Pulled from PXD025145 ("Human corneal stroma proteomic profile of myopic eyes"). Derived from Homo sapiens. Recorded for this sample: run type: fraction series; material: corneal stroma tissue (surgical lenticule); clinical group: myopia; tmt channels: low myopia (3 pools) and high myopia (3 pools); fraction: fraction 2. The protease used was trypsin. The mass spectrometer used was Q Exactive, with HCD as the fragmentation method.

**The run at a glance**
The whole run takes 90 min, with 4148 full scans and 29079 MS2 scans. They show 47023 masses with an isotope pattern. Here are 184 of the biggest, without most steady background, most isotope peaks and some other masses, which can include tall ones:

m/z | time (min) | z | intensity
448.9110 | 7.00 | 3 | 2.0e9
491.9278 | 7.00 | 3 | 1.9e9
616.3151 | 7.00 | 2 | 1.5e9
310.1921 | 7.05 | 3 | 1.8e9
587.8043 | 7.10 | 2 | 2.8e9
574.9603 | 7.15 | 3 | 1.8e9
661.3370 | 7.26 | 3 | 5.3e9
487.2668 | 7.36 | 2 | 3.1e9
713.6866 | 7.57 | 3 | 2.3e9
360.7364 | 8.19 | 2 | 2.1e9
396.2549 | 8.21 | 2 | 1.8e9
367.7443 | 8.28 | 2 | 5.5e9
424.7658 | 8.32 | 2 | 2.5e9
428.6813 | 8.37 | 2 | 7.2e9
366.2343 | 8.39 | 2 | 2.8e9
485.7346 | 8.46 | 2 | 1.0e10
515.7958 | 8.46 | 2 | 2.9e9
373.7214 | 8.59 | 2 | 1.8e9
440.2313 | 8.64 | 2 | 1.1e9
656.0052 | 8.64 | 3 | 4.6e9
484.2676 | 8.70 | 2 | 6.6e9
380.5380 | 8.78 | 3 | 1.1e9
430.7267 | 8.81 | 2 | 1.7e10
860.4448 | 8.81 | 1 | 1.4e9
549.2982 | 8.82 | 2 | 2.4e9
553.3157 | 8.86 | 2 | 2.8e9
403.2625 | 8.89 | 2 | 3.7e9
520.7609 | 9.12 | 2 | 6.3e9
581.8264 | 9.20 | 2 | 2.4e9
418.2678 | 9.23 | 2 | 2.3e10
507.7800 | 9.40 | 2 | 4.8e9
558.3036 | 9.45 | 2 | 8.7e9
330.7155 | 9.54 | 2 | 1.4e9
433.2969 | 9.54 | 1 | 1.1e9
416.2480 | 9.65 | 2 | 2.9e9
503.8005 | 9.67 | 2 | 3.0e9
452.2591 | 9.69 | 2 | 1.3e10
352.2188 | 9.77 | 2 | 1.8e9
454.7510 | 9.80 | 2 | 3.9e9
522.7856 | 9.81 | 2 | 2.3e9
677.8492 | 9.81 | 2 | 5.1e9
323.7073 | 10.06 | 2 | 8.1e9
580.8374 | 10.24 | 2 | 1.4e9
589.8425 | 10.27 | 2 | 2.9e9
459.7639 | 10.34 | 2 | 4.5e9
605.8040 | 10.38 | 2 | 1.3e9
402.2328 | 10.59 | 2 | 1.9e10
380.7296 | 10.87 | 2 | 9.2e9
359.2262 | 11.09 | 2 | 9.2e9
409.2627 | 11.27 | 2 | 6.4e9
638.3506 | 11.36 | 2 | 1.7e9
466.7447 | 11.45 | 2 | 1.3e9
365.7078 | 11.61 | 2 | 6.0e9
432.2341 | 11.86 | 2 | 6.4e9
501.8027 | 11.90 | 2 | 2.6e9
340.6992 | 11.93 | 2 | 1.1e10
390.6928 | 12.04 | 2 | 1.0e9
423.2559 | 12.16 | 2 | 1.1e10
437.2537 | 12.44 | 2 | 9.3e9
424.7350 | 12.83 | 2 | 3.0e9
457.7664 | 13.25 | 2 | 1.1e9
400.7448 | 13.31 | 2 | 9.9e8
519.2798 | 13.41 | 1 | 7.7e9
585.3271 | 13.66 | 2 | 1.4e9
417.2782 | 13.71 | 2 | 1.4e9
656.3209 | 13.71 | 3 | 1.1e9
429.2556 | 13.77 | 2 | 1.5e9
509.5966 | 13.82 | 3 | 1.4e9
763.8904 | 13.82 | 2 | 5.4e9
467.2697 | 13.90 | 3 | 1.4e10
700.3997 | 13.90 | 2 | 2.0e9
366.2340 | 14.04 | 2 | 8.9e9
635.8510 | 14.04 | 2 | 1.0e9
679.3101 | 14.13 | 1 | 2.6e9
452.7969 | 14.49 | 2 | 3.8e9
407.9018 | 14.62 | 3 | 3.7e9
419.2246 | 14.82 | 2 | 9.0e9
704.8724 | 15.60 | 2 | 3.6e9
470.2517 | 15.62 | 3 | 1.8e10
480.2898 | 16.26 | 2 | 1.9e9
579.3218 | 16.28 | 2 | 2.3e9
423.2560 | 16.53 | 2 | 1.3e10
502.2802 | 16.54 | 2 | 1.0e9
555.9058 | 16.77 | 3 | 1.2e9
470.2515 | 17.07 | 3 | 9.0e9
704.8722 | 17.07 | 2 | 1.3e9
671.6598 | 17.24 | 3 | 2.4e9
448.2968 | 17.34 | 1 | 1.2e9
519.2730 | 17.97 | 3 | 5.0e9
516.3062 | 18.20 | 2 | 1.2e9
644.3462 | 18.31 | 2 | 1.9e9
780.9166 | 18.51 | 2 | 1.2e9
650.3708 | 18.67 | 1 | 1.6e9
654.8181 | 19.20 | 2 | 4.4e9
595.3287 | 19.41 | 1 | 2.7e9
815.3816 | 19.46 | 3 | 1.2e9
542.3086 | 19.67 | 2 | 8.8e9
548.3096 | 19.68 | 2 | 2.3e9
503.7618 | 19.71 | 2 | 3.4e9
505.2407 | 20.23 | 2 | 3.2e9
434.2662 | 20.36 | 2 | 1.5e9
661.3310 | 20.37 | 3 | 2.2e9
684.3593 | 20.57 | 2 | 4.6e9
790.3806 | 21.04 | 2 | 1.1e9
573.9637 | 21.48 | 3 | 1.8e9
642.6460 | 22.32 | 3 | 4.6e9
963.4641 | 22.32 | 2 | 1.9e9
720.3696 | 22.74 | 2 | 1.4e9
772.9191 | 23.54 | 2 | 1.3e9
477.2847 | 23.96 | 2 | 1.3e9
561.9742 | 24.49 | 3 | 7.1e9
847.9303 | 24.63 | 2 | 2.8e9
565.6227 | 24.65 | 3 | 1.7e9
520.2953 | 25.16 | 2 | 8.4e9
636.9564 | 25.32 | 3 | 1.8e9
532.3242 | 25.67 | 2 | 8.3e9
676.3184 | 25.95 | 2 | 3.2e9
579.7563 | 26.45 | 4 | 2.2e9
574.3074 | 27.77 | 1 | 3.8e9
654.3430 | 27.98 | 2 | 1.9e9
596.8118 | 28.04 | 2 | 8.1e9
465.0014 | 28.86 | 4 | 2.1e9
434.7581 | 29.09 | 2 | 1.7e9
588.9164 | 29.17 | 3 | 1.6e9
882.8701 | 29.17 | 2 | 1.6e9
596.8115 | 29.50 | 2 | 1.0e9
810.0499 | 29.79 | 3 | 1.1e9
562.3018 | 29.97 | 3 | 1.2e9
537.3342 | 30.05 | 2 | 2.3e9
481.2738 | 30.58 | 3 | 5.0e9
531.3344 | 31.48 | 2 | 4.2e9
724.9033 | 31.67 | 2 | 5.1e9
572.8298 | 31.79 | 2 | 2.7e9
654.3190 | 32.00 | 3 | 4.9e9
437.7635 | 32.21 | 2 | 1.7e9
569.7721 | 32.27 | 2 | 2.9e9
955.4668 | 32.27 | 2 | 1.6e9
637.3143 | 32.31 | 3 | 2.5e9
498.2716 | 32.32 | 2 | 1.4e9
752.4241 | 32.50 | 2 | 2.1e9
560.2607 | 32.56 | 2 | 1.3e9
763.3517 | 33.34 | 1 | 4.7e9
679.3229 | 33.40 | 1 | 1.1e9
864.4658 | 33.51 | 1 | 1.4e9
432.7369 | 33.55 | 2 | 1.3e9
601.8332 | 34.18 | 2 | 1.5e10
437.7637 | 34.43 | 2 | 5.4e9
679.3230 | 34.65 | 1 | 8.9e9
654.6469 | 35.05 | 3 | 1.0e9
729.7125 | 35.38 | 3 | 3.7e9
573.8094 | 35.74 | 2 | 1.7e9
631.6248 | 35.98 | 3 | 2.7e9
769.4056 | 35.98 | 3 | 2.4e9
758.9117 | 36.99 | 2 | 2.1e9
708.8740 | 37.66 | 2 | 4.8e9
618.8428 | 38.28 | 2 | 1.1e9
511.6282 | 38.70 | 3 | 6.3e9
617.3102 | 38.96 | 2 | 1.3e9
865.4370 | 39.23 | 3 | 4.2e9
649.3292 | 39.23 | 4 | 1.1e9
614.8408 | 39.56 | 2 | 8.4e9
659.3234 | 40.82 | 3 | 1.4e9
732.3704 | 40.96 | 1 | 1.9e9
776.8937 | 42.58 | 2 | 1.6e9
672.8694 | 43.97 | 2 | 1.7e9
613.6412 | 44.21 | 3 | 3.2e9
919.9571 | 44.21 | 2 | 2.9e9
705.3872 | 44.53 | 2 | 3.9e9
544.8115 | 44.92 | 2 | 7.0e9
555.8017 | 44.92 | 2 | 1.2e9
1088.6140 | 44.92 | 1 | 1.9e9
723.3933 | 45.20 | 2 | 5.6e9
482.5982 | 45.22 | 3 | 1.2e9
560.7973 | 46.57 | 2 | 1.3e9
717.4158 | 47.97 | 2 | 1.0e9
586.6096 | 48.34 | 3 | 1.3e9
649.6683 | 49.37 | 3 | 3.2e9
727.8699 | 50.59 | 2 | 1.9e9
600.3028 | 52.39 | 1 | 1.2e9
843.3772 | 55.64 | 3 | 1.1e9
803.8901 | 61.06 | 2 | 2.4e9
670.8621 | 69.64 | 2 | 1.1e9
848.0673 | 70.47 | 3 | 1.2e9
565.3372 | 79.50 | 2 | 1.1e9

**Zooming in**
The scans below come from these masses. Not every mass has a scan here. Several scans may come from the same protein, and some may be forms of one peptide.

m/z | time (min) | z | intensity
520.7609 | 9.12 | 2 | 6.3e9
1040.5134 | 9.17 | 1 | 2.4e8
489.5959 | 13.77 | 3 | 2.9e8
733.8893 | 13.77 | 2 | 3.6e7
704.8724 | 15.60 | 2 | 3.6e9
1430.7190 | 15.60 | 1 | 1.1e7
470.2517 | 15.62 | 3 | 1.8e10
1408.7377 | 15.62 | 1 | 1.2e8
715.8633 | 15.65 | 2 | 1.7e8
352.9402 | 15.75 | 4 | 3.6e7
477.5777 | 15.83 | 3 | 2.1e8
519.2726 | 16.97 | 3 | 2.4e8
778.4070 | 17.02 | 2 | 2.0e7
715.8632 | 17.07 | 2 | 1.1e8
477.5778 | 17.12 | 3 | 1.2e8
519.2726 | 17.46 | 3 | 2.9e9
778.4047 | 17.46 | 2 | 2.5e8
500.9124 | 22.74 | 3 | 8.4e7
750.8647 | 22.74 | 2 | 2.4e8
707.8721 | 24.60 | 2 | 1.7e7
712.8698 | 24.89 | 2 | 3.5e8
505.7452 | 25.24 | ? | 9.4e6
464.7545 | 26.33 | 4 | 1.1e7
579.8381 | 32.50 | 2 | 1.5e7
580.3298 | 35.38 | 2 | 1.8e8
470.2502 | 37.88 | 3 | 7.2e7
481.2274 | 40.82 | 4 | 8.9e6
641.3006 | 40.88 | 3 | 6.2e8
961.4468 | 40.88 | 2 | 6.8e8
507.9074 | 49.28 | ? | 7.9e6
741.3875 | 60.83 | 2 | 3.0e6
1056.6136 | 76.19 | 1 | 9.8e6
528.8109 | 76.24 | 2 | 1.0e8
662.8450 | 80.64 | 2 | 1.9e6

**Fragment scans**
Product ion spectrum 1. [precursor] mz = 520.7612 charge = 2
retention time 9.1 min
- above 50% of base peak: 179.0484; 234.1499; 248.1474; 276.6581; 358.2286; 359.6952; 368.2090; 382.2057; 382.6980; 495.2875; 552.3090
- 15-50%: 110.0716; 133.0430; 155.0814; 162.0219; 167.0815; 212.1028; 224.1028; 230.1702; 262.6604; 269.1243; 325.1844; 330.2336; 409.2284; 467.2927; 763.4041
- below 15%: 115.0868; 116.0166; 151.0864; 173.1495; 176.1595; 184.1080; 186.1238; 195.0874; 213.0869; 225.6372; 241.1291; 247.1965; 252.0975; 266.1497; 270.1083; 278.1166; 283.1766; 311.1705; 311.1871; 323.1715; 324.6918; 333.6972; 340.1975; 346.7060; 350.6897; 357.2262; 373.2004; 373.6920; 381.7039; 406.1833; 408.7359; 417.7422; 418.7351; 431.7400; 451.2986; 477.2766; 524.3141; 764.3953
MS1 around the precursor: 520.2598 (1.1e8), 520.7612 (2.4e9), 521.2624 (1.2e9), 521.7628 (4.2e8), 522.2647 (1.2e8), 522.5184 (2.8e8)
Peak assignments: 179.0484: y1+, 278.1166: y2+, 358.2286: b1+, 495.2875: b2+, 552.3090: b3+, 325.1844: b4++, 763.4041: b5+, 382.2057: b5++, 431.7400: b6++, 477.2766: b2-H2O+, 373.2004: b5-H2O++, 373.6920: b5-NH3++, 330.2336: a1+, 467.2927: a2+, 524.3141: a3+, 155.0814: internal GP, 184.1080: internal PN-CO, 195.0874: internal HG, 212.1028: internal PN, 269.1243: internal GPN, 311.1705: internal PNV, 406.1833: internal HGPN, 110.0716: imm(H), 133.0430: imm(C(cam)), 230.1702: tag ion
Peptide call: (tmt)-QHGPNVC(cam)
Conf.: 98%
From: Transforming growth factor-beta-induced protein ig-h3 (TGFBI, Q15582)

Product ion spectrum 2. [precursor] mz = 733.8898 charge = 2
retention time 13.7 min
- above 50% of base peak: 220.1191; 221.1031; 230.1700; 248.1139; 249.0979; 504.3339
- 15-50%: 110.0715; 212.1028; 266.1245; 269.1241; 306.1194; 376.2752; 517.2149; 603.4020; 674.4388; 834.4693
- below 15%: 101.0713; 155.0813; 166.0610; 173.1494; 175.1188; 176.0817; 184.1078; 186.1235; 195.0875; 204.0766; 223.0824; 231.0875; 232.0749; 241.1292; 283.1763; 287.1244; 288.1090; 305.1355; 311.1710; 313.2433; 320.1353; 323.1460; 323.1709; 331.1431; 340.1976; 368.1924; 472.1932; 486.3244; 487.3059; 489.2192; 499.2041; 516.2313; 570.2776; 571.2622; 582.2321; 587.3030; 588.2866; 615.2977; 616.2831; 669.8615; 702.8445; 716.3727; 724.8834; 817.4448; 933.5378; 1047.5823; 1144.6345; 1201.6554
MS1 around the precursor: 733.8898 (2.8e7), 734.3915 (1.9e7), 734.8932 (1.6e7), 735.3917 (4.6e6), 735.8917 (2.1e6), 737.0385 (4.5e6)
Peak assignments: 376.2752: y1+, 504.3339: y2+, 603.4020: y3+, 674.4388: y4+, 834.4693: y5+, 933.5378: y6+, 1047.5823: y7+, 1144.6345: y8+, 1201.6554: y9+, 669.8615: y10++, 266.1245: b2+, 323.1460: b3+, 486.3244: y2-H2O+, 487.3059: y2-NH3+, 817.4448: y5-NH3+, 248.1139: b2-H2O+, 249.0979: b2-NH3+, 305.1355: b3-H2O+, 306.1194: b3-NH3+, 516.2313: b5-H2O+, 517.2149: b5-NH3+, 615.2977: b6-H2O+, 616.2831: b6-NH3+, 101.0713: a1+, 724.8834: parent-H2O++, 155.0813: internal GP, 184.1078: internal PN-CO, 195.0875: internal HG, 212.1028: internal PN, 232.0749: internal C(cam)A, 269.1241: internal GPN, 311.1710: internal PNV, 331.1431: internal VC(cam)A, 368.1924: internal GPNV, 110.0715: imm(H), 230.1700: tag ion
Peptide call: QHGPNVC(cam)AVQK(tmt)
Conf.: 99%
From: Transforming growth factor-beta-induced protein ig-h3 (TGFBI, Q15582)

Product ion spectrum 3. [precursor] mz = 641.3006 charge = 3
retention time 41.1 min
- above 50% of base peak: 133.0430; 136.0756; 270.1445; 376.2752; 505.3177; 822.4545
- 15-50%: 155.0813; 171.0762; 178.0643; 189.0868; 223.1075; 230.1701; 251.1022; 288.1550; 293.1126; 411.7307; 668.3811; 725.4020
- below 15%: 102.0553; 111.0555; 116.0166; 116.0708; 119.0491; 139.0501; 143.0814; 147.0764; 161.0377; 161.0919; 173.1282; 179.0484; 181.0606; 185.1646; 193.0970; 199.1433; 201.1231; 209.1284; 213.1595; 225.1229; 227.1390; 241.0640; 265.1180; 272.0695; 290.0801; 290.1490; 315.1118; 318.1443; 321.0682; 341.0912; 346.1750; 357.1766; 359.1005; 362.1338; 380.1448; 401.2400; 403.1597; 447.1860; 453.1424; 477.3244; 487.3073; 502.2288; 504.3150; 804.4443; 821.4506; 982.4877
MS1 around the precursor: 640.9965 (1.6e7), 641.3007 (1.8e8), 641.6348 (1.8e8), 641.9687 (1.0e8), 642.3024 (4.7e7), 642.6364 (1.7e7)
Peak assignments: 376.2752: y1+, 505.3177: y2+, 668.3811: y3+, 725.4020: y4+, 822.4545: y5+, 411.7307: y5++, 982.4877: y6+, 189.0868: b2+, 288.1550: b3+, 401.2400: b4+, 487.3073: y2-H2O+, 804.4443: y5-H2O+, 171.0762: b2-H2O+, 270.1445: b3-H2O+, 161.0919: a2+, 155.0813: internal PG, 173.1282: internal TV-CO, 185.1646: internal VI-CO, 201.1231: internal TV, 213.1595: internal VI, 223.1075: internal SY-CO, 251.1022: internal SY, 265.1180: internal YE-CO, 272.0695: internal EC(cam)-H2O, 290.0801: internal EC(cam), 293.1126: internal YE, 315.1118: internal C(cam)PG, 318.1443: internal PGY, 321.0682: internal C(cam)C(cam), 362.1338: internal SYE-H2O, 380.1448: internal SYE, 447.1860: internal PGYE, 453.1424: internal YEC(cam), 102.0553: imm(E), 133.0430: imm(C(cam)), 136.0756: imm(Y), 230.1701: tag ion
Peptide call: STVISYEC(cam)C(cam)PGYEK(tmt)
Conf.: 99%
From: Transforming growth factor-beta-induced protein ig-h3 (TGFBI, Q15582)

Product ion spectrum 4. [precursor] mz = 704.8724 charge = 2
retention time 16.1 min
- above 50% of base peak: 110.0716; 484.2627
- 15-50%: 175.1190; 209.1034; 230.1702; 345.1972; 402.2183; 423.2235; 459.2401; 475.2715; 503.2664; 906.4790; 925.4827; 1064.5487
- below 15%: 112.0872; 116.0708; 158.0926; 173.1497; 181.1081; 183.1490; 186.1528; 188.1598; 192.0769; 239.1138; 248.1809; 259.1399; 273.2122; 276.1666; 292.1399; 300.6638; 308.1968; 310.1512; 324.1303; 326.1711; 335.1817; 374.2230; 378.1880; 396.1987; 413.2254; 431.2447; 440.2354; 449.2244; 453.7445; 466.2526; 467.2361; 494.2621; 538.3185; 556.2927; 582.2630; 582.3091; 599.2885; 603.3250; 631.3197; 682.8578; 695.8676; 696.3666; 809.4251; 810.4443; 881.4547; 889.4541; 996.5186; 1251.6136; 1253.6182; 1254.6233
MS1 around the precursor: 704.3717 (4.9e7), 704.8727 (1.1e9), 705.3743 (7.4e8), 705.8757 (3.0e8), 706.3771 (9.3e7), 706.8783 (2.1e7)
Peak assignments: 175.1190: y1+, 276.1666: y2+, 413.2254: y3+, 484.2627: y4+, 599.2885: y5+, 809.4251: y7+, 906.4790: y8+, 453.7445: y8++, 1064.5487: y10+, 345.1972: b1+, 402.2183: b2+, 503.2664: b3+, 925.4827: b7+, 996.5186: b8+, 158.0926: y1-NH3+, 259.1399: y2-NH3+, 396.1987: y3-NH3+, 466.2526: y4-H2O+, 467.2361: y4-NH3+, 582.2630: y5-NH3+, 889.4541: y8-NH3+, 582.3091: b4-H2O+, 374.2230: a2+, 475.2715: a3+, 695.8676: parent-H2O++, 181.1081: internal AH-CO, 209.1034: internal AH, 239.1138: internal HT, 292.1399: internal AHT-H2O, 308.1968: internal PPI, 310.1512: internal AHT, 324.1303: internal DAH, 326.1711: internal PID, 423.2235: internal PPID, 494.2621: internal PPIDA, 631.3197: internal PPIDAH, 110.0716: imm(H), 112.0872: imm(R-NH3), 230.1702: tag ion, 696.3666: parent-H2O++ iso1
Peptide call: (tmt)-DGTPPIDAHTR
Conf.: 99%
From: Transforming growth factor-beta-induced protein ig-h3 (TGFBI, Q15582)

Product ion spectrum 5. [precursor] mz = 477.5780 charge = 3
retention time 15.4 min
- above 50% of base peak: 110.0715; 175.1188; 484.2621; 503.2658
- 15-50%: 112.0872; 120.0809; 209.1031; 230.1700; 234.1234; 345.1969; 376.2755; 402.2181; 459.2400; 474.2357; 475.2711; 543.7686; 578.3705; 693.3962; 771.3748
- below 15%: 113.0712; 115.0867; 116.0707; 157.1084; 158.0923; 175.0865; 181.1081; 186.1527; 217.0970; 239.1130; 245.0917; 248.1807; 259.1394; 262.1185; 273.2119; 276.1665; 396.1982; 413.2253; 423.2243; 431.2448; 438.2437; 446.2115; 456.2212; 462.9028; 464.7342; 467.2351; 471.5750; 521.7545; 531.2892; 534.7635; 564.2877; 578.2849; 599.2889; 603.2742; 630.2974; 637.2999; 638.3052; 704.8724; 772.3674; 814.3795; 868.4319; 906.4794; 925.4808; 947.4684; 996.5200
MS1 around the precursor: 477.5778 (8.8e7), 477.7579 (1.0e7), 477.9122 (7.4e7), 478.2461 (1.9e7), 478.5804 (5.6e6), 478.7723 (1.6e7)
Compared with scan 4, the neutral mass is about 21.98 Da heavier. Shared peaks include that scan's b1+, b2+, b3+, y1+, y2+, y3+ and y4+. Moved by the same mass, divided by the ion's charge: scan 4's b7+ to 947.4684, y8++ to 464.7342.
Peak assignments: 175.1188: y1+, 276.1665: y2+, 413.2253: y3+, 484.2621: y4+, 464.7342: y8++, 543.7686: y10++, 345.1969: b1+, 402.2181: b2+, 503.2658: b3+, 947.4684: b7+, 578.2849: b9++, 157.1084: y1-H2O+, 158.0923: y1-NH3+, 259.1394: y2-NH3+, 396.1982: y3-NH3+, 467.2351: y4-NH3+, 234.1234: y4-NH3++, 814.3795: y7-NH3+, 456.2212: y8-NH3++, 534.7635: y10-H2O++, 475.2711: a3+, 471.5750: parent-H2O+++, 181.1081: internal AH-CO, 209.1031: internal AH, 239.1130: internal HT, 110.0715: imm(H), 112.0872: imm(R-NH3), 230.1700: tag ion
Peptide call: (tmt)-DGTPPIDAHTR and a sodium ion in place of a proton (+21.982 Da), position not fixed by the fragments
Conf.: 90%
From: Transforming growth factor-beta-induced protein ig-h3 (TGFBI, Q15582)

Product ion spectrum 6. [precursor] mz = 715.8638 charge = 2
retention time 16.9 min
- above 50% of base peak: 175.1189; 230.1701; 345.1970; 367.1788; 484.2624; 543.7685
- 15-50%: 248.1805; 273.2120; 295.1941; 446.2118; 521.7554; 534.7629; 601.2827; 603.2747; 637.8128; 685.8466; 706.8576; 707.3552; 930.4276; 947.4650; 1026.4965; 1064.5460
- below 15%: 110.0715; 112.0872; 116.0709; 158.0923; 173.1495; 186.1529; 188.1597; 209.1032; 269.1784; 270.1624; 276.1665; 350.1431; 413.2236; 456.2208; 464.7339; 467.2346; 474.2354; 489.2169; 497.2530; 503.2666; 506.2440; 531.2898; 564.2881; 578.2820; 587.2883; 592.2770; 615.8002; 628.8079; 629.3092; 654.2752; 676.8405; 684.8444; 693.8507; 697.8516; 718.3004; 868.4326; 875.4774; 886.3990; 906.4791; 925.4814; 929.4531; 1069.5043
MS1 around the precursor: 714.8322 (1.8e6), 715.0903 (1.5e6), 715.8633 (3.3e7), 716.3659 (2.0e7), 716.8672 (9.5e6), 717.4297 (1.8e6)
Same neutral mass as scan 5, in a different charge state, but 2 min later. A modification may sit on another residue here, which would move the fragments between the two sites. Recurring here: scan 5's b7+, b9++, y1+, y2+, y3+ and y4+.
Peak assignments: 175.1189: y1+, 276.1665: y2+, 413.2236: y3+, 484.2624: y4+, 906.4791: y8+, 1064.5460: y10+, 367.1788: b1+, 947.4650: b7+, 578.2820: b9++, 628.8079: b10++, 158.0923: y1-NH3+, 467.2346: y4-NH3+, 929.4531: b7-H2O+, 497.2530: a3+, 706.8576: parent-H2O++, 707.3552: parent-NH3++, 110.0715: imm(H), 112.0872: imm(R-NH3), 230.1701: tag ion, 629.3092: b10++ iso1
Peptide call: (tmt)-DGTPPIDAHTR, carrying a sodium ion in place of a proton (+21.982 Da) at an undetermined site
Conf.: 90%
From: Transforming growth factor-beta-induced protein ig-h3 (TGFBI, Q15582)

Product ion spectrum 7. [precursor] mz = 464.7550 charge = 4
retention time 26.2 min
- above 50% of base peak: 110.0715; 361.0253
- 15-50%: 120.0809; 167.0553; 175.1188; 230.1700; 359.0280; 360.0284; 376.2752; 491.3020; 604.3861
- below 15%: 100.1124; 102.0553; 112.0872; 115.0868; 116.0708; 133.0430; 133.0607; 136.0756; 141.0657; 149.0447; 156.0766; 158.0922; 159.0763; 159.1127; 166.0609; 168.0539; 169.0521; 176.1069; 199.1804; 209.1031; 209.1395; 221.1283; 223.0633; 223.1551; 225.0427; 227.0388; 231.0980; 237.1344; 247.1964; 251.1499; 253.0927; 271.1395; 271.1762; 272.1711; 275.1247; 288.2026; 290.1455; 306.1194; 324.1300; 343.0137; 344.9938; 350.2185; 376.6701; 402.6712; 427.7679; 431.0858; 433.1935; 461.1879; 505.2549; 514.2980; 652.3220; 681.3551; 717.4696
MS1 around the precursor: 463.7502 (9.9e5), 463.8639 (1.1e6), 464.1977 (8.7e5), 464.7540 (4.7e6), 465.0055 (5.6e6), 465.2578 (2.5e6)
Peak assignments: 376.2752: y1+, 491.3020: y2+, 604.3861: y3+, 717.4696: y4+, 427.7679: y5++, 324.1300: b3+, 461.1879: b4+, 231.0980: b4++, 402.6712: b8++, 306.1194: b3-H2O+, 159.0763: a2+, 433.1935: a4+, 271.1395: internal NGV, 350.2185: internal VHL, 110.0715: imm(H), 230.1700: tag ion
Peptide call: ADHHATNGVVHLIDK(tmt)
Conf.: 99%
From: Transforming growth factor-beta-induced protein ig-h3 (TGFBI, Q15582)

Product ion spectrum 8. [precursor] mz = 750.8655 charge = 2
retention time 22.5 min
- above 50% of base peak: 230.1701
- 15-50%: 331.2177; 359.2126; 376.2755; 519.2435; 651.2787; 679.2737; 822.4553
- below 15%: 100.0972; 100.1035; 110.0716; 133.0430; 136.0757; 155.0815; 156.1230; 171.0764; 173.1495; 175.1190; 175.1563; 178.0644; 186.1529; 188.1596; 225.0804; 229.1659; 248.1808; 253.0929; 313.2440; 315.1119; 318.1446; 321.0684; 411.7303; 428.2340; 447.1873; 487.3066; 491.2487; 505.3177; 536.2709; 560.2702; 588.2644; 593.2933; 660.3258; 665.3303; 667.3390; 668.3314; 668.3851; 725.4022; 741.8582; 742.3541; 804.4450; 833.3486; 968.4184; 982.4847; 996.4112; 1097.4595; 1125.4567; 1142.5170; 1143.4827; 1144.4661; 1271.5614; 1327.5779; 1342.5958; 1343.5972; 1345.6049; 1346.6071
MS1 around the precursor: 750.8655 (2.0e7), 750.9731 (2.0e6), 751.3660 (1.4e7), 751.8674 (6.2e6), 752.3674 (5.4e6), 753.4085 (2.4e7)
Against scan 3, the neutral mass is about 421.16 Da lighter. The peaks in common include that scan's y1+, y2+, y3+, y4+, y5+, y5++ and y6+.
Peak assignments: 376.2755: y1+, 505.3177: y2+, 668.3851: y3+, 725.4022: y4+, 822.4553: y5+, 411.7303: y5++, 982.4847: y6+, 1142.5170: y7+, 359.2126: b1+, 519.2435: b2+, 679.2737: b3+, 833.3486: b5+, 996.4112: b6+, 1125.4567: b7+, 487.3066: y2-H2O+, 804.4450: y5-H2O+, 331.2177: a1+, 491.2487: a2+, 651.2787: a3+, 968.4184: a6+, 1097.4595: a7+, 741.8582: parent-H2O++, 742.3541: parent-NH3++, 155.0815: internal PG, 315.1119: internal C(cam)PG, 318.1446: internal PGY, 321.0684: internal C(cam)C(cam), 447.1873: internal PGYE, 133.0430: imm(C(cam)), 136.0757: imm(Y), 230.1701: tag ion
Peptide call: (tmt)-EC(cam)C(cam)PGYEK(tmt)
Conf.: 99%
From: Transforming growth factor-beta-induced protein ig-h3 (TGFBI, Q15582)

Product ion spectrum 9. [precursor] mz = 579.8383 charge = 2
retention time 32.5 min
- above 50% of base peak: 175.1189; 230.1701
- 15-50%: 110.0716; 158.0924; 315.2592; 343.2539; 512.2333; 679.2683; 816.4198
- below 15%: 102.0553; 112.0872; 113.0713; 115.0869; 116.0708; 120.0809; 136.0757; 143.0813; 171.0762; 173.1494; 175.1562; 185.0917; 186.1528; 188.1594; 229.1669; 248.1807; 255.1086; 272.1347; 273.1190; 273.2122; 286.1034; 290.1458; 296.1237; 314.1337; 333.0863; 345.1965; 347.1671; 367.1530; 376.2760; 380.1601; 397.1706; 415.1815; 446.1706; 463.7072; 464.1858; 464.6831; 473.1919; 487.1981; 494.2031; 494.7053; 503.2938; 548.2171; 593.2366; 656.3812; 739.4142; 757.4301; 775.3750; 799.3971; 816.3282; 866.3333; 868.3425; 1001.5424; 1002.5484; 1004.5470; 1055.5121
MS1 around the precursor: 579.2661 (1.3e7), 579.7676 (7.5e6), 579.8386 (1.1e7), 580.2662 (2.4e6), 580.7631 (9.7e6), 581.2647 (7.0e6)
Peak assignments: 175.1189: y1+, 503.2938: y4+, 816.4198: y7+, 343.2539: b1+, 656.3812: b4+, 757.4301: b5+, 158.0924: y1-NH3+, 272.1347: y2-NH3+, 799.3971: y7-NH3+, 739.4142: b5-H2O+, 315.2592: a1+, 296.1237: internal PSE-H2O, 314.1337: internal PSE, 415.1815: internal PSET, 102.0553: imm(E), 112.0872: imm(R-NH3), 230.1701: tag ion
Peptide call: (tmt)-IPSETLNR
Conf.: 90%
From: Transforming growth factor-beta-induced protein ig-h3 (TGFBI, Q15582)

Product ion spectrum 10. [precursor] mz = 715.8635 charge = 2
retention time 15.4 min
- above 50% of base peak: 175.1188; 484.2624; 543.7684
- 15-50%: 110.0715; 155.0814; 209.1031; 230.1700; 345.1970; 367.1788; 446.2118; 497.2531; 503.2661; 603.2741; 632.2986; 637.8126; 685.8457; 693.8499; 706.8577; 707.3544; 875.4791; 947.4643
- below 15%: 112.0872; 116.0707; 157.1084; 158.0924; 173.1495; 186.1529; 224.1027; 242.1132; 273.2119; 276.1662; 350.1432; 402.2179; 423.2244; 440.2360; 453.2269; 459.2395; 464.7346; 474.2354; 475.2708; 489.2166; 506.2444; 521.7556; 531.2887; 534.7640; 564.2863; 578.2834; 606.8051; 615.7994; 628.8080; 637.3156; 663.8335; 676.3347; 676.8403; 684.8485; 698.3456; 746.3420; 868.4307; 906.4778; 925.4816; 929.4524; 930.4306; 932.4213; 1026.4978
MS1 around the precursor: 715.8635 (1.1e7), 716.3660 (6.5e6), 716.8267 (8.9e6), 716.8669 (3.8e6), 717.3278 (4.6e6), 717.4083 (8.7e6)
Peak assignments: -
Peptide call: no reliable match

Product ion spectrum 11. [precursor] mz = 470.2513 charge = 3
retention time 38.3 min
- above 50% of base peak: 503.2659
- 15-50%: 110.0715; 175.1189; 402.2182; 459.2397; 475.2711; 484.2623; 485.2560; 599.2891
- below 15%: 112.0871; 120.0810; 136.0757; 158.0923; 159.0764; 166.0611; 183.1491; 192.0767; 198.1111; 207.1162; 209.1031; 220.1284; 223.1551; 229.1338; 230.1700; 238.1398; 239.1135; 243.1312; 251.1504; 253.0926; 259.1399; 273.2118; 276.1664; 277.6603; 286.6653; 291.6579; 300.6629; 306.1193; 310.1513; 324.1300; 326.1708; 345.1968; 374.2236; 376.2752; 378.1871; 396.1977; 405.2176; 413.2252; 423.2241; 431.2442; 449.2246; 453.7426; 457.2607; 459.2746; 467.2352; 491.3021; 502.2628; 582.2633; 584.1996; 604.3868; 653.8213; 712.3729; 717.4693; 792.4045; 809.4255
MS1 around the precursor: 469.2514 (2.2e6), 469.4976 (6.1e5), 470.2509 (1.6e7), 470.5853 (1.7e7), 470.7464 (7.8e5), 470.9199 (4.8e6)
The same neutral mass as scan 4, in a different charge state, but 22 min later. Recurring here: that scan's b3+, y1+, y2+, y3+, y4+, y5+, y7+ and y8++.
Peak assignments: 175.1189: y1+, 276.1664: y2+, 413.2252: y3+, 207.1162: y3++, 484.2623: y4+, 599.2891: y5+, 712.3729: y6+, 809.4255: y7+, 405.2176: y7++, 453.7426: y8++, 345.1968: b1+, 402.2182: b2+, 503.2659: b3+, 158.0923: y1-NH3+, 259.1399: y2-NH3+, 396.1977: y3-NH3+, 198.1111: y3-H2O++, 467.2352: y4-NH3+, 582.2633: y5-NH3+, 792.4045: y7-NH3+, 485.2560: b3-H2O+, 374.2236: a2+, 475.2711: a3+, 159.0764: internal GT, 209.1031: internal AH, 239.1135: internal HT, 310.1513: internal AHT, 324.1300: internal DAH, 326.1708: internal PID, 423.2241: internal PPID, 110.0715: imm(H), 112.0871: imm(R-NH3), 230.1700: tag ion
Peptide call: (tmt)-DGTPPIDAHTR
Conf.: 99%
From: Transforming growth factor-beta-induced protein ig-h3 (TGFBI, Q15582)

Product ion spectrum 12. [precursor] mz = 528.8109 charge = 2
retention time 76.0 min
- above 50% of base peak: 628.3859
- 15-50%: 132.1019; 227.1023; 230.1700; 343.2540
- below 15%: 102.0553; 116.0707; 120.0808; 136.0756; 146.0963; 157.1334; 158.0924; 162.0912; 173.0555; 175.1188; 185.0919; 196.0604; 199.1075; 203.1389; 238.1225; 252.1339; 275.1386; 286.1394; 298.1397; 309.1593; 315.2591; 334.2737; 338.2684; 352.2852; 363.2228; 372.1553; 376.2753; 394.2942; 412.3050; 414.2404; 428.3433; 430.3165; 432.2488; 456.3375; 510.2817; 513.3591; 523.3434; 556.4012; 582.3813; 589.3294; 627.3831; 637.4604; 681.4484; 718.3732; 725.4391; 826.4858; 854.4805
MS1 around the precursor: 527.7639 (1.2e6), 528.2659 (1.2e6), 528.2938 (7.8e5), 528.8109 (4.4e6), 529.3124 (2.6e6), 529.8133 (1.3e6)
Peak assignments: 132.1019: y1+, 203.1389: y2+, 343.2540: b1+, 456.3375: b2+, 513.3591: b3+, 628.3859: b4+, 725.4391: b5+, 854.4805: b6+, 315.2591: a1+, 428.3433: a2+, 826.4858: a6+, 173.0555: internal GD, 199.1075: internal PE-CO, 227.1023: internal PE, 286.1394: internal LGD, 298.1397: internal PEA, 102.0553: imm(E), 230.1700: tag ion
Peptide call: (tmt)-ILGDPEAL
Conf.: 99%
From: Transforming growth factor-beta-induced protein ig-h3 (TGFBI, Q15582)

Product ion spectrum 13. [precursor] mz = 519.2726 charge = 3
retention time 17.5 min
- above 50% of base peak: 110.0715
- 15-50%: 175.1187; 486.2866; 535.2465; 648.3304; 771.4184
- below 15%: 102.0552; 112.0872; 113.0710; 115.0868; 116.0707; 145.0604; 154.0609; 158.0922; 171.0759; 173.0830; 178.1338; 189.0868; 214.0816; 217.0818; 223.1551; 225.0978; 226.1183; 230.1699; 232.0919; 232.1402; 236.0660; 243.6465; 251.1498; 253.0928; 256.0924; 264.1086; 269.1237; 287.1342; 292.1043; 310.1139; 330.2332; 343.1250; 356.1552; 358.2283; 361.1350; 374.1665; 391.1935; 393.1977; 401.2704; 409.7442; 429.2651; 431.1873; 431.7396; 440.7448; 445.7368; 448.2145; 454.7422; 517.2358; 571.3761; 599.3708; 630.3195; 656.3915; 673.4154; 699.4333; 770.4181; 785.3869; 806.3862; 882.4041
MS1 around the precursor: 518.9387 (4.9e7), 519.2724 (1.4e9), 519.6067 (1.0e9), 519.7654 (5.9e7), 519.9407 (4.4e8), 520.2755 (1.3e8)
Peak assignments: 175.1187: y1+, 391.1935: y3+, 448.2145: y4+, 535.2465: y5+, 648.3304: y6+, 785.3869: y7+, 393.1977: y7++, 358.2283: b1+, 429.2651: b2+, 486.2866: b3+, 599.3708: b4+, 656.3915: b5+, 771.4184: b6+, 454.7422: b7++, 158.0922: y1-NH3+, 287.1342: y2-NH3+, 374.1665: y3-NH3+, 431.1873: y4-NH3+, 517.2358: y5-H2O+, 630.3195: y6-H2O+, 882.4041: y8-H2O+, 445.7368: b7-H2O++, 330.2332: a1+, 401.2704: a2+, 571.3761: a4+, 145.0604: internal SG, 189.0868: internal SE-CO, 214.0816: internal SGS-H2O, 217.0818: internal SE, 223.1551: internal HL-CO, 225.0978: internal N(deam)H-CO, 232.0919: internal SGS, 251.1498: internal HL, 253.0928: internal N(deam)H, 310.1139: internal GN(deam)H, 361.1350: internal SGSE, 102.0552: imm(E), 110.0715: imm(H), 112.0872: imm(R-NH3), 230.1699: tag ion
Peptide call: (tmt)-QAGLGN(deam)HLSGSER
Conf.: 99%
From: Transforming growth factor-beta-induced protein ig-h3 (TGFBI, Q15582)

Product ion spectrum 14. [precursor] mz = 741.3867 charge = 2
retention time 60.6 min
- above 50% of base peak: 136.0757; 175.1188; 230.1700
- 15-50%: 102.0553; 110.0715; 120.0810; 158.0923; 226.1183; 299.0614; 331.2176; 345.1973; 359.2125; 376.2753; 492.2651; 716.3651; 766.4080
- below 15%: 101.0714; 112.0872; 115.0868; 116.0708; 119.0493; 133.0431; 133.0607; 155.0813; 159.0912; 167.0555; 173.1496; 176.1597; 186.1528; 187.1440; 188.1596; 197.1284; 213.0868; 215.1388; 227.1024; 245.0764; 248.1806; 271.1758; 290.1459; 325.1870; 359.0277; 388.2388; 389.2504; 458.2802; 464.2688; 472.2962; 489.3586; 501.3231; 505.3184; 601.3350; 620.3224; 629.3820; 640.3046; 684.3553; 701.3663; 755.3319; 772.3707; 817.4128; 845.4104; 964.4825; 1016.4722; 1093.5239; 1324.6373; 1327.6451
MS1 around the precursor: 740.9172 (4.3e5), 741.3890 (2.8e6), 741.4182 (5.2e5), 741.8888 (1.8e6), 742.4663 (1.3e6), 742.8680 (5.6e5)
Peak assignments: 175.1188: y1+, 389.2504: y3+, 766.4080: y6+, 359.2125: b1+, 472.2962: b2+, 601.3350: b3+, 716.3651: b4+, 817.4128: b5+, 964.4825: b6+, 1093.5239: b7+, 158.0923: y1-NH3+, 271.1758: y2-NH3+, 331.2176: a1+, 102.0553: imm(E), 112.0872: imm(R-NH3), 120.0810: imm(F), 230.1700: tag ion
Peptide call: (tmt)-EIEDTFETLR
Conf.: 99%
From: Transforming growth factor-beta-induced protein ig-h3 (TGFBI, Q15582)

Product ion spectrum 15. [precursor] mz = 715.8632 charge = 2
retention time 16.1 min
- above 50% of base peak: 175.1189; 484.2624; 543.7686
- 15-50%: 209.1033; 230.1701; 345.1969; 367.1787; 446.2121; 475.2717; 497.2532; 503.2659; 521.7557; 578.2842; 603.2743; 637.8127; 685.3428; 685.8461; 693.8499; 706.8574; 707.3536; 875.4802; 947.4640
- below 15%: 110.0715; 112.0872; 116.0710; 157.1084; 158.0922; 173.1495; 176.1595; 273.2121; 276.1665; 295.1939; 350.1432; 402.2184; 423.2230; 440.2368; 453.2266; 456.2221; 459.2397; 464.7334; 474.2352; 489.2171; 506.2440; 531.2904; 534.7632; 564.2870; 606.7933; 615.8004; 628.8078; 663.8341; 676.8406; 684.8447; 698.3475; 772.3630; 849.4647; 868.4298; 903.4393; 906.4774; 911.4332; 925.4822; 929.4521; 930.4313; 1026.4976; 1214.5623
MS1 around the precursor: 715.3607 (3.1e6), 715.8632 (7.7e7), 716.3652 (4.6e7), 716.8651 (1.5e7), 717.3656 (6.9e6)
Same neutral mass as scan 5, at another charge. The peaks in common include that scan's b3+, b7+, b9++, y1+, y2+, y4+, y8++ and y10++.
Peak assignments: 175.1189: y1+, 276.1665: y2+, 484.2624: y4+, 464.7334: y8++, 543.7686: y10++, 345.1969: b1+, 402.2184: b2+, 503.2659: b3+, 947.4640: b7+, 578.2842: b9++, 628.8078: b10++, 157.1084: y1-H2O+, 158.0922: y1-NH3+, 911.4332: y8-NH3+, 456.2221: y8-NH3++, 534.7632: y10-H2O++, 929.4521: b7-H2O+, 475.2717: a3+, 706.8574: parent-H2O++, 707.3536: parent-NH3++, 209.1033: internal AH, 110.0715: imm(H), 112.0872: imm(R-NH3), 230.1701: tag ion
Peptide call: (tmt)-DGTPPIDAHTR, carrying a sodium ion in place of a proton (+21.982 Da) at an undetermined site
Conf.: 90%
From: Transforming growth factor-beta-induced protein ig-h3 (TGFBI, Q15582)

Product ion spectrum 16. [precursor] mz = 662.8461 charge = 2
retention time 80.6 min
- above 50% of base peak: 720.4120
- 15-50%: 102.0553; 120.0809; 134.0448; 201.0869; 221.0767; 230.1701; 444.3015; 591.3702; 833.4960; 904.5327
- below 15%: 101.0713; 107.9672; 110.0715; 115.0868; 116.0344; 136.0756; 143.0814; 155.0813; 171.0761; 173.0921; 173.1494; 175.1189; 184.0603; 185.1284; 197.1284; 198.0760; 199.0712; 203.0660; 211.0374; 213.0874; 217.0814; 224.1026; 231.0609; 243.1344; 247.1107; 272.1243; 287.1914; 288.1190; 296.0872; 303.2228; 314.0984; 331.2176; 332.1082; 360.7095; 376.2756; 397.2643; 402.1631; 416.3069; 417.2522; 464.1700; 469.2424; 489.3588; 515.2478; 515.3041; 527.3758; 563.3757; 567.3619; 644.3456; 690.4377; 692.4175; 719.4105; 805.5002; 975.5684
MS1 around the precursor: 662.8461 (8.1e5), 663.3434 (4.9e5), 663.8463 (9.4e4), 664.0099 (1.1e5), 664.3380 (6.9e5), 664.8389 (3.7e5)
Peak assignments: 134.0448: y1+, 221.0767: y2+, 331.2176: b1+, 444.3015: b2+, 591.3702: b3+, 720.4120: b4+, 833.4960: b5+, 904.5327: b6+, 975.5684: b7+, 116.0344: y1-H2O+, 203.0660: y2-H2O+, 332.1082: y3-H2O+, 303.2228: a1+, 416.3069: a2+, 563.3757: a3+, 692.4175: a4+, 805.5002: a5+, 115.0868: internal AA-CO, 143.0814: internal AA, 173.0921: internal AE-CO, 185.1284: internal LA, 199.0712: internal ES-H2O, 201.0869: internal AE, 217.0814: internal ES, 243.1344: internal EL, 272.1243: internal AAE, 288.1190: internal AES, 102.0553: imm(E), 120.0809: imm(F), 230.1701: tag ion
Peptide call: (tmt)-TLFELAAESD
Conf.: 99%
From: Transforming growth factor-beta-induced protein ig-h3 (TGFBI, Q15582)

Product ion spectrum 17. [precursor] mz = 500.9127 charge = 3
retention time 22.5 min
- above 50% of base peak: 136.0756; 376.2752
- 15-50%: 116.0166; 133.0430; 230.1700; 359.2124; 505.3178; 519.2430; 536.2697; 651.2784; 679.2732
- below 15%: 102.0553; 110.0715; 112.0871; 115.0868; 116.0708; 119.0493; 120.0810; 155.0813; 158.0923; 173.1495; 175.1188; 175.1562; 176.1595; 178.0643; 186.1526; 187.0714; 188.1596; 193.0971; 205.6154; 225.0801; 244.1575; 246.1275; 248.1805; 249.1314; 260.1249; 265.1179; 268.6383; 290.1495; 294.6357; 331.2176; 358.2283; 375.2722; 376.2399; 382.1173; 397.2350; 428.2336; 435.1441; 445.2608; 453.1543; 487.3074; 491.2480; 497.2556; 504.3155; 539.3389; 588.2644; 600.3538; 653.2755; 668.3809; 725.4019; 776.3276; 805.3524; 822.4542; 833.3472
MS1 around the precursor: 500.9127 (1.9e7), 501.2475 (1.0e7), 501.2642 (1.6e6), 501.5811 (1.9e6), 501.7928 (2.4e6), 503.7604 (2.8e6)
Same neutral mass as scan 8, at another charge and at about the same time. Recurring here: scan 8's b2+, b3+, b5+, y1+, y2+, y3+, y4+ and y5+.
Peak assignments: 376.2752: y1+, 505.3178: y2+, 668.3809: y3+, 725.4019: y4+, 822.4542: y5+, 359.2124: b1+, 519.2430: b2+, 679.2732: b3+, 776.3276: b4+, 833.3472: b5+, 487.3074: y2-H2O+, 244.1575: y2-H2O++, 331.2176: a1+, 491.2480: a2+, 651.2784: a3+, 805.3524: a5+, 155.0813: internal PG, 102.0553: imm(E), 133.0430: imm(C(cam)), 136.0756: imm(Y), 230.1700: tag ion
Peptide call: (tmt)-EC(cam)C(cam)PGYEK(tmt)
Conf.: 99%
From: Transforming growth factor-beta-induced protein ig-h3 (TGFBI, Q15582)

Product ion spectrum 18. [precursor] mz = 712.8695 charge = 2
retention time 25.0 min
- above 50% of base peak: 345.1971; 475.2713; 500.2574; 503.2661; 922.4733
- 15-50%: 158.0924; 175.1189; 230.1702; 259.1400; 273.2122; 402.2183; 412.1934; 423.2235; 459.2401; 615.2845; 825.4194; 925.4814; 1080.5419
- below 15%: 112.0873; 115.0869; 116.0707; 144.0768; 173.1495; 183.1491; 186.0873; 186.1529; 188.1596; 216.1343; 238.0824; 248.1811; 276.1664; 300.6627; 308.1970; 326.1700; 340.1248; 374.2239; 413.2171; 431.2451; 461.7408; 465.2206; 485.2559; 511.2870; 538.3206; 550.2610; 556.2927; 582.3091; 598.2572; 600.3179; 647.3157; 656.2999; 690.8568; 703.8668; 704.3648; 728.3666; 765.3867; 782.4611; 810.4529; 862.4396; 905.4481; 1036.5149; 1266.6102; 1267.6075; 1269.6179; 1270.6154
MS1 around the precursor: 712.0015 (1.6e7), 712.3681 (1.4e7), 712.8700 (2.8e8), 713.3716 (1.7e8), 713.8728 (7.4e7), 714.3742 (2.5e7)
Against scan 11, this peptide measures about 15.99 Da heavier. Shared peaks include that scan's b1+, b2+, b3+, y1+ and y2+. Shifted by that mass, divided by the ion's charge: scan 11's y4+ to 500.2574, y5+ to 615.2845, y6+ to 728.3666, y7+ to 825.4194, y7++ to 413.2171.
Peak assignments: 175.1189: y1+, 276.1664: y2+, 500.2574: y4+, 615.2845: y5+, 728.3666: y6+, 825.4194: y7+, 413.2171: y7++, 922.4733: y8+, 461.7408: y8++, 1080.5419: y10+, 345.1971: b1+, 402.2183: b2+, 503.2661: b3+, 600.3179: b4+, 810.4529: b6+, 925.4814: b7+, 158.0924: y1-NH3+, 259.1400: y2-NH3+, 412.1934: y3-NH3+, 598.2572: y5-NH3+, 905.4481: y8-NH3+, 485.2559: b3-H2O+, 582.3091: b4-H2O+, 374.2239: a2+, 475.2713: a3+, 782.4611: a6+, 703.8668: parent-H2O++, 308.1970: internal PPI, 326.1700: internal PID, 340.1248: internal DAH(ox), 423.2235: internal PPID, 550.2610: internal PIDAH(ox), 647.3157: internal PPIDAH(ox), 112.0873: imm(R-NH3), 230.1702: tag ion, 704.3648: parent-H2O++ iso1
Peptide call: (tmt)-DGTPPIDAH(ox)TR
Conf.: 75%
From: Transforming growth factor-beta-induced protein ig-h3 (TGFBI, Q15582), if the peptide is right

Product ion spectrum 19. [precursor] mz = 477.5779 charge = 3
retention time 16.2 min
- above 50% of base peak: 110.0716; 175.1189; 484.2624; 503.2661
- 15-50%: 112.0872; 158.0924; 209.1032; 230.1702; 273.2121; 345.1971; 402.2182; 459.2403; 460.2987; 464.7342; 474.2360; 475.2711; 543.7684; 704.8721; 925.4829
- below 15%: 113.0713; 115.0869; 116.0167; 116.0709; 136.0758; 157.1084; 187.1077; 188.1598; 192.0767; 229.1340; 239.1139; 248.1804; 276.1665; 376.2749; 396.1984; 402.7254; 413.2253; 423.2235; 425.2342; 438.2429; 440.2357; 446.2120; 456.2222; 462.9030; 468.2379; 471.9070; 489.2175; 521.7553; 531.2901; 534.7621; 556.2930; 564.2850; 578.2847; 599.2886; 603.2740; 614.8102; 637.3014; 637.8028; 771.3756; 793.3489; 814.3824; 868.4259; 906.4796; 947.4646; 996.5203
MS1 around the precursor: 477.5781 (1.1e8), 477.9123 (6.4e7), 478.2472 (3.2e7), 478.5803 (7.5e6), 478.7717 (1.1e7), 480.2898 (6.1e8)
The same neutral mass as scan 15, at another charge and at about the same time. The peaks in common include scan 15's b3+, b7+, b9++, y1+, y2+, y4+, y8++ and y10++.
Peak assignments: 175.1189: y1+, 276.1665: y2+, 413.2253: y3+, 484.2624: y4+, 464.7342: y8++, 543.7684: y10++, 345.1971: b1+, 402.2182: b2+, 503.2661: b3+, 947.4646: b7+, 578.2847: b9++, 157.1084: y1-H2O+, 158.0924: y1-NH3+, 396.1984: y3-NH3+, 814.3824: y7-NH3+, 456.2222: y8-NH3++, 534.7621: y10-H2O++, 475.2711: a3+, 471.9070: parent-NH3+++, 209.1032: internal AH, 239.1139: internal HT, 110.0716: imm(H), 112.0872: imm(R-NH3), 230.1702: tag ion
Peptide call: (tmt)-DGTPPIDAHTR plus a sodium ion in place of a proton (+21.982 Da), site not determined
Conf.: 90%
From: Transforming growth factor-beta-induced protein ig-h3 (TGFBI, Q15582)

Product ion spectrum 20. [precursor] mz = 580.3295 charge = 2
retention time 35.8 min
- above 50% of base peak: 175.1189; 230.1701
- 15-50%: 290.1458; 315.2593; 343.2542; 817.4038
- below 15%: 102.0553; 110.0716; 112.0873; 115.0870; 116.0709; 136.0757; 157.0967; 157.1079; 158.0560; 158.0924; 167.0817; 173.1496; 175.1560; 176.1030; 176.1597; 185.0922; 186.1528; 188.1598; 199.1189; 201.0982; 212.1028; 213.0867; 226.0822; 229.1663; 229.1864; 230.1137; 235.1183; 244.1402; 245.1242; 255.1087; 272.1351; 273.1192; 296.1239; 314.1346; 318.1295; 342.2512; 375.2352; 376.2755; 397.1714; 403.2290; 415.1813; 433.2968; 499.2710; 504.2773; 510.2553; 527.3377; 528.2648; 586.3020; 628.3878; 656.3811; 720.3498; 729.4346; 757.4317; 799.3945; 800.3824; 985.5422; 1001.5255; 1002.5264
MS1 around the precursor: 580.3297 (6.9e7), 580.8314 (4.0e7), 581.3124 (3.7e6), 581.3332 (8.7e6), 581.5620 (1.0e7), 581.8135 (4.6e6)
Relative to scan 9, this peptide measures about 0.98 Da heavier. The peaks in common include scan 9's b1+, b4+, b5+ and y1+. Moved by the same mass: scan 9's y4+ to 504.2773, y7+ to 817.4038.
Peak assignments: 175.1189: y1+, 290.1458: y2+, 403.2290: y3+, 504.2773: y4+, 720.3498: y6+, 817.4038: y7+, 343.2542: b1+, 527.3377: b3+, 656.3811: b4+, 757.4317: b5+, 985.5422: b7+, 157.1079: y1-H2O+, 158.0924: y1-NH3+, 272.1351: y2-H2O+, 273.1192: y2-NH3+, 799.3945: y7-H2O+, 800.3824: y7-NH3+, 315.2593: a1+, 628.3878: a4+, 729.4346: a5+, 157.0967: internal PS-CO, 167.0817: internal PS-H2O, 185.0922: internal PS, 296.1239: internal PSE-H2O, 314.1346: internal PSE, 318.1295: internal SET, 415.1813: internal PSET, 528.2648: internal PSETL, 102.0553: imm(E), 112.0873: imm(R-NH3), 230.1701: tag ion
Peptide call: (tmt)-IPSETLN(deam)R
Conf.: 99%
From: Transforming growth factor-beta-induced protein ig-h3 (TGFBI, Q15582)

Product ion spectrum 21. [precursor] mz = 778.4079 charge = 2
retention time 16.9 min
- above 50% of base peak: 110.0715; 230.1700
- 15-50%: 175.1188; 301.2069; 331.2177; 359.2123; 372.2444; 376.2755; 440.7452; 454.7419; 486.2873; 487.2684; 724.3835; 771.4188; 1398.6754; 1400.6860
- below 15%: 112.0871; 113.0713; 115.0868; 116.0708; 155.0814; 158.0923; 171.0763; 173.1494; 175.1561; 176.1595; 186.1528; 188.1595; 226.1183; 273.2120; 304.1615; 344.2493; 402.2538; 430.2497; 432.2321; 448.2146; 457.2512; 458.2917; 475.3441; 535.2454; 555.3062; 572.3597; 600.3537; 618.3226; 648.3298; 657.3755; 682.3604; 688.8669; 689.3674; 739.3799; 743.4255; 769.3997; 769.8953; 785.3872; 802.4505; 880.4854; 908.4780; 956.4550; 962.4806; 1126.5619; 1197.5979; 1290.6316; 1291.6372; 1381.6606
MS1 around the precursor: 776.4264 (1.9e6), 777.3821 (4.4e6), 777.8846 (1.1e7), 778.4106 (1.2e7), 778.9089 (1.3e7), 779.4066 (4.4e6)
The same neutral mass as scan 13, at another charge. A modification may sit on another residue here, which would move the fragments between the two sites. The peaks in common include scan 13's b6+, b7++, y1+, y4+, y5+, y6+ and y7+.
Peak assignments: 175.1188: y1+, 304.1615: y2+, 448.2146: y4+, 535.2454: y5+, 648.3298: y6+, 785.3872: y7+, 956.4550: y9+, 1126.5619: y11+, 1197.5979: y12+, 359.2123: b1+, 430.2497: b2+, 487.2684: b3+, 600.3537: b4+, 657.3755: b5+, 771.4188: b6+, 908.4780: b7+, 454.7419: b7++, 158.0923: y1-NH3+, 331.2177: a1+, 402.2538: a2+, 572.3597: a4+, 743.4255: a6+, 880.4854: a7+, 769.3997: parent-H2O++, 769.8953: parent-NH3++, 110.0715: imm(H), 112.0871: imm(R-NH3), 230.1700: tag ion
Peptide call: (tmt)-Q(deam)AGLGNHLSGSER
Conf.: 99%
From: Transforming growth factor-beta-induced protein ig-h3 (TGFBI, Q15582)

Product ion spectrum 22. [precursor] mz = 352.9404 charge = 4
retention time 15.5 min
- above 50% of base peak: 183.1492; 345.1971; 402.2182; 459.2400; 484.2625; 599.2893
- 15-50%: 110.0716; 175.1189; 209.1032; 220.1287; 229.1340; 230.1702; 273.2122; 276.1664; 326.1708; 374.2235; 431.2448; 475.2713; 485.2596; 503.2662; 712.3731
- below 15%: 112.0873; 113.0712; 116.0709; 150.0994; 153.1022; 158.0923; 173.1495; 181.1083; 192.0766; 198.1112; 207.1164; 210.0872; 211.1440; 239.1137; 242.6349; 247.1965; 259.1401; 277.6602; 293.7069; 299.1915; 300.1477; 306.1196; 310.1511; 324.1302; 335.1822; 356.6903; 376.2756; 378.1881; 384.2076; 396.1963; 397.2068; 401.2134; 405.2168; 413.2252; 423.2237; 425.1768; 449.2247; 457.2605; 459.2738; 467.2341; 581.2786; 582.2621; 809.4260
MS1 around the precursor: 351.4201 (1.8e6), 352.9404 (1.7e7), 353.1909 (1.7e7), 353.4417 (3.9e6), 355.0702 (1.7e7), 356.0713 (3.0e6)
The same neutral mass as scan 11, in a different charge state, but 23 min earlier. Recurring here: that scan's y2+, y3+, y3++, y4+, y5+, y6+, y7+ and y7++.
Peak assignments: 175.1189: y1+, 276.1664: y2+, 413.2252: y3+, 207.1164: y3++, 484.2625: y4+, 242.6349: y4++, 599.2893: y5+, 300.1477: y5++, 712.3731: y6+, 356.6903: y6++, 809.4260: y7+, 405.2168: y7++, 345.1971: b1+, 402.2182: b2+, 503.2662: b3+, 158.0923: y1-NH3+, 259.1401: y2-NH3+, 396.1963: y3-NH3+, 198.1112: y3-H2O++, 467.2341: y4-NH3+, 581.2786: y5-H2O+, 582.2621: y5-NH3+, 384.2076: b2-H2O+, 485.2596: b3-H2O+, 374.2235: a2+, 475.2713: a3+, 181.1083: internal AH-CO, 183.1492: internal PI-CO, 209.1032: internal AH, 211.1440: internal PI, 239.1137: internal HT, 310.1511: internal AHT, 324.1302: internal DAH, 326.1708: internal PID, 397.2068: internal PIDA, 423.2237: internal PPID, 425.1768: internal DAHT, 110.0716: imm(H), 112.0873: imm(R-NH3), 230.1702: tag ion
Peptide call: (tmt)-DGTPPIDAHTR
Conf.: 99%
From: Transforming growth factor-beta-induced protein ig-h3 (TGFBI, Q15582)

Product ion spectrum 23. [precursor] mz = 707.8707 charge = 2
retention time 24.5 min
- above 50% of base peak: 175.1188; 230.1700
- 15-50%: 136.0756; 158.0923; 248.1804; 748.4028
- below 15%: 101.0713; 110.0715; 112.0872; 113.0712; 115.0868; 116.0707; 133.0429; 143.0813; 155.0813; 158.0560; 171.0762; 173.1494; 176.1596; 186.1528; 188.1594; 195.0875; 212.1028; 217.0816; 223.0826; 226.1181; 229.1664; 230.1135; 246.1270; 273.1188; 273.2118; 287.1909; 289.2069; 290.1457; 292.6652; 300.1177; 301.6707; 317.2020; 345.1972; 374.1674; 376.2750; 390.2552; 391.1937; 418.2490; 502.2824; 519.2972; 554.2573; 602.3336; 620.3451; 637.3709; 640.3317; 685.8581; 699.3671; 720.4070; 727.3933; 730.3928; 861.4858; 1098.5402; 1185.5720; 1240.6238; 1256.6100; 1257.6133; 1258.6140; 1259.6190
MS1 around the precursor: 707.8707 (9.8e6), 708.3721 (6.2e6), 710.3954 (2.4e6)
Peak assignments: 175.1188: y1+, 290.1457: y2+, 391.1937: y3+, 554.2573: y4+, 1098.5402: y9+, 317.2020: b1+, 418.2490: b2+, 519.2972: b3+, 620.3451: b4+, 748.4028: b5+, 861.4858: b6+, 1240.6238: b9+, 158.0923: y1-NH3+, 273.1188: y2-NH3+, 374.1674: y3-NH3+, 602.3336: b4-H2O+, 730.3928: b5-H2O+, 289.2069: a1+, 390.2552: a2+, 720.4070: a5+, 212.1028: internal TQ-H2O, 217.0816: internal TD, 230.1135: internal TQ, 101.0713: imm(Q), 112.0872: imm(R-NH3), 136.0756: imm(Y), 230.1700: tag ion
Peptide call: (tmt)-STTTQLYTDR
Conf.: 99%
From: Transforming growth factor-beta-induced protein ig-h3 (TGFBI, Q15582)

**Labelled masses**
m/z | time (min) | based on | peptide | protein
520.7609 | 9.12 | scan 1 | (tmt)-QHGPNVC(cam) | TGFBI
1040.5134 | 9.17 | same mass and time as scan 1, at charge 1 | (tmt)-QHGPNVC(cam) | TGFBI
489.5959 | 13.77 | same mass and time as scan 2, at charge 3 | QHGPNVC(cam)AVQK(tmt) | TGFBI
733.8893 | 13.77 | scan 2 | QHGPNVC(cam)AVQK(tmt) | TGFBI
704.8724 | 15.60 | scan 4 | (tmt)-DGTPPIDAHTR | TGFBI
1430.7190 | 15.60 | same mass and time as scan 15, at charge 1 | (tmt)-DGTPPIDAHTR, carrying a sodium ion in place of a proton (+21.982 Da) at an undetermined site | TGFBI
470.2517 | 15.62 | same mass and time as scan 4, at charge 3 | (tmt)-DGTPPIDAHTR | TGFBI
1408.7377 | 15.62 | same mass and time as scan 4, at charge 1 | (tmt)-DGTPPIDAHTR | TGFBI
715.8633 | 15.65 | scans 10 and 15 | (tmt)-DGTPPIDAHTR with a sodium ion in place of a proton (+21.982 Da); the site is not settled | TGFBI
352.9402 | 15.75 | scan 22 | (tmt)-DGTPPIDAHTR | TGFBI
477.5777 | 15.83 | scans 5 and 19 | (tmt)-DGTPPIDAHTR and a sodium ion in place of a proton (+21.982 Da), position not fixed by the fragments | TGFBI
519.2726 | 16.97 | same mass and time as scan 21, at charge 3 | (tmt)-Q(deam)AGLGNHLSGSER | TGFBI
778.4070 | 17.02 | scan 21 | (tmt)-Q(deam)AGLGNHLSGSER | TGFBI
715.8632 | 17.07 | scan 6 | (tmt)-DGTPPIDAHTR plus a sodium ion in place of a proton (+21.982 Da), site not determined | TGFBI
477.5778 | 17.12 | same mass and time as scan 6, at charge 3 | (tmt)-DGTPPIDAHTR and a sodium ion in place of a proton (+21.982 Da), position not fixed by the fragments | TGFBI
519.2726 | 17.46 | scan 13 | (tmt)-QAGLGN(deam)HLSGSER | TGFBI
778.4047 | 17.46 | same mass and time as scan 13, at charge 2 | (tmt)-QAGLGN(deam)HLSGSER | TGFBI
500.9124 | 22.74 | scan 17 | (tmt)-EC(cam)C(cam)PGYEK(tmt) | TGFBI
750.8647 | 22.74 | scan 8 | (tmt)-EC(cam)C(cam)PGYEK(tmt) | TGFBI
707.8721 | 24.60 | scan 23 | (tmt)-STTTQLYTDR | TGFBI
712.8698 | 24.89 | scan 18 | (tmt)-DGTPPIDAH(ox)TR (uncertain) | TGFBI, if the peptide is right
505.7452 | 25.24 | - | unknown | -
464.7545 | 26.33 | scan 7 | ADHHATNGVVHLIDK(tmt) | TGFBI
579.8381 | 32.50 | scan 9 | (tmt)-IPSETLNR | TGFBI
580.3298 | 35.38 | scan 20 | (tmt)-IPSETLN(deam)R | TGFBI
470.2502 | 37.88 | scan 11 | (tmt)-DGTPPIDAHTR | TGFBI
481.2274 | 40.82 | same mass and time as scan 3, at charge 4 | STVISYEC(cam)C(cam)PGYEK(tmt) | TGFBI
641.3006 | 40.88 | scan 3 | STVISYEC(cam)C(cam)PGYEK(tmt) | TGFBI
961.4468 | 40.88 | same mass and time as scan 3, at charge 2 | STVISYEC(cam)C(cam)PGYEK(tmt) | TGFBI
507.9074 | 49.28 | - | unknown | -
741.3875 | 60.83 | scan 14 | (tmt)-EIEDTFETLR | TGFBI
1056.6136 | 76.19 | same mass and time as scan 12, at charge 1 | (tmt)-ILGDPEAL | TGFBI
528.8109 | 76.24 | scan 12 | (tmt)-ILGDPEAL | TGFBI
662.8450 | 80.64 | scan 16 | (tmt)-TLFELAAESD | TGFBI

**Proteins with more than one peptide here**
- Scans 1, 2, 3, 4, 5, 6, 7, 8, 9, 11, 12, 13, 14, 15, 16, 17, 19, 20, 21, 22 and 23: 12 peptides of Transforming growth factor-beta-induced protein ig-h3 (TGFBI, Q15582). These scans cover residues 43-53, 77-90, 115-124, 220-234, 248-257, 288-303, 378-387, 397-409 and 422-432 of its 683 residues. Scan 18 may belong here too.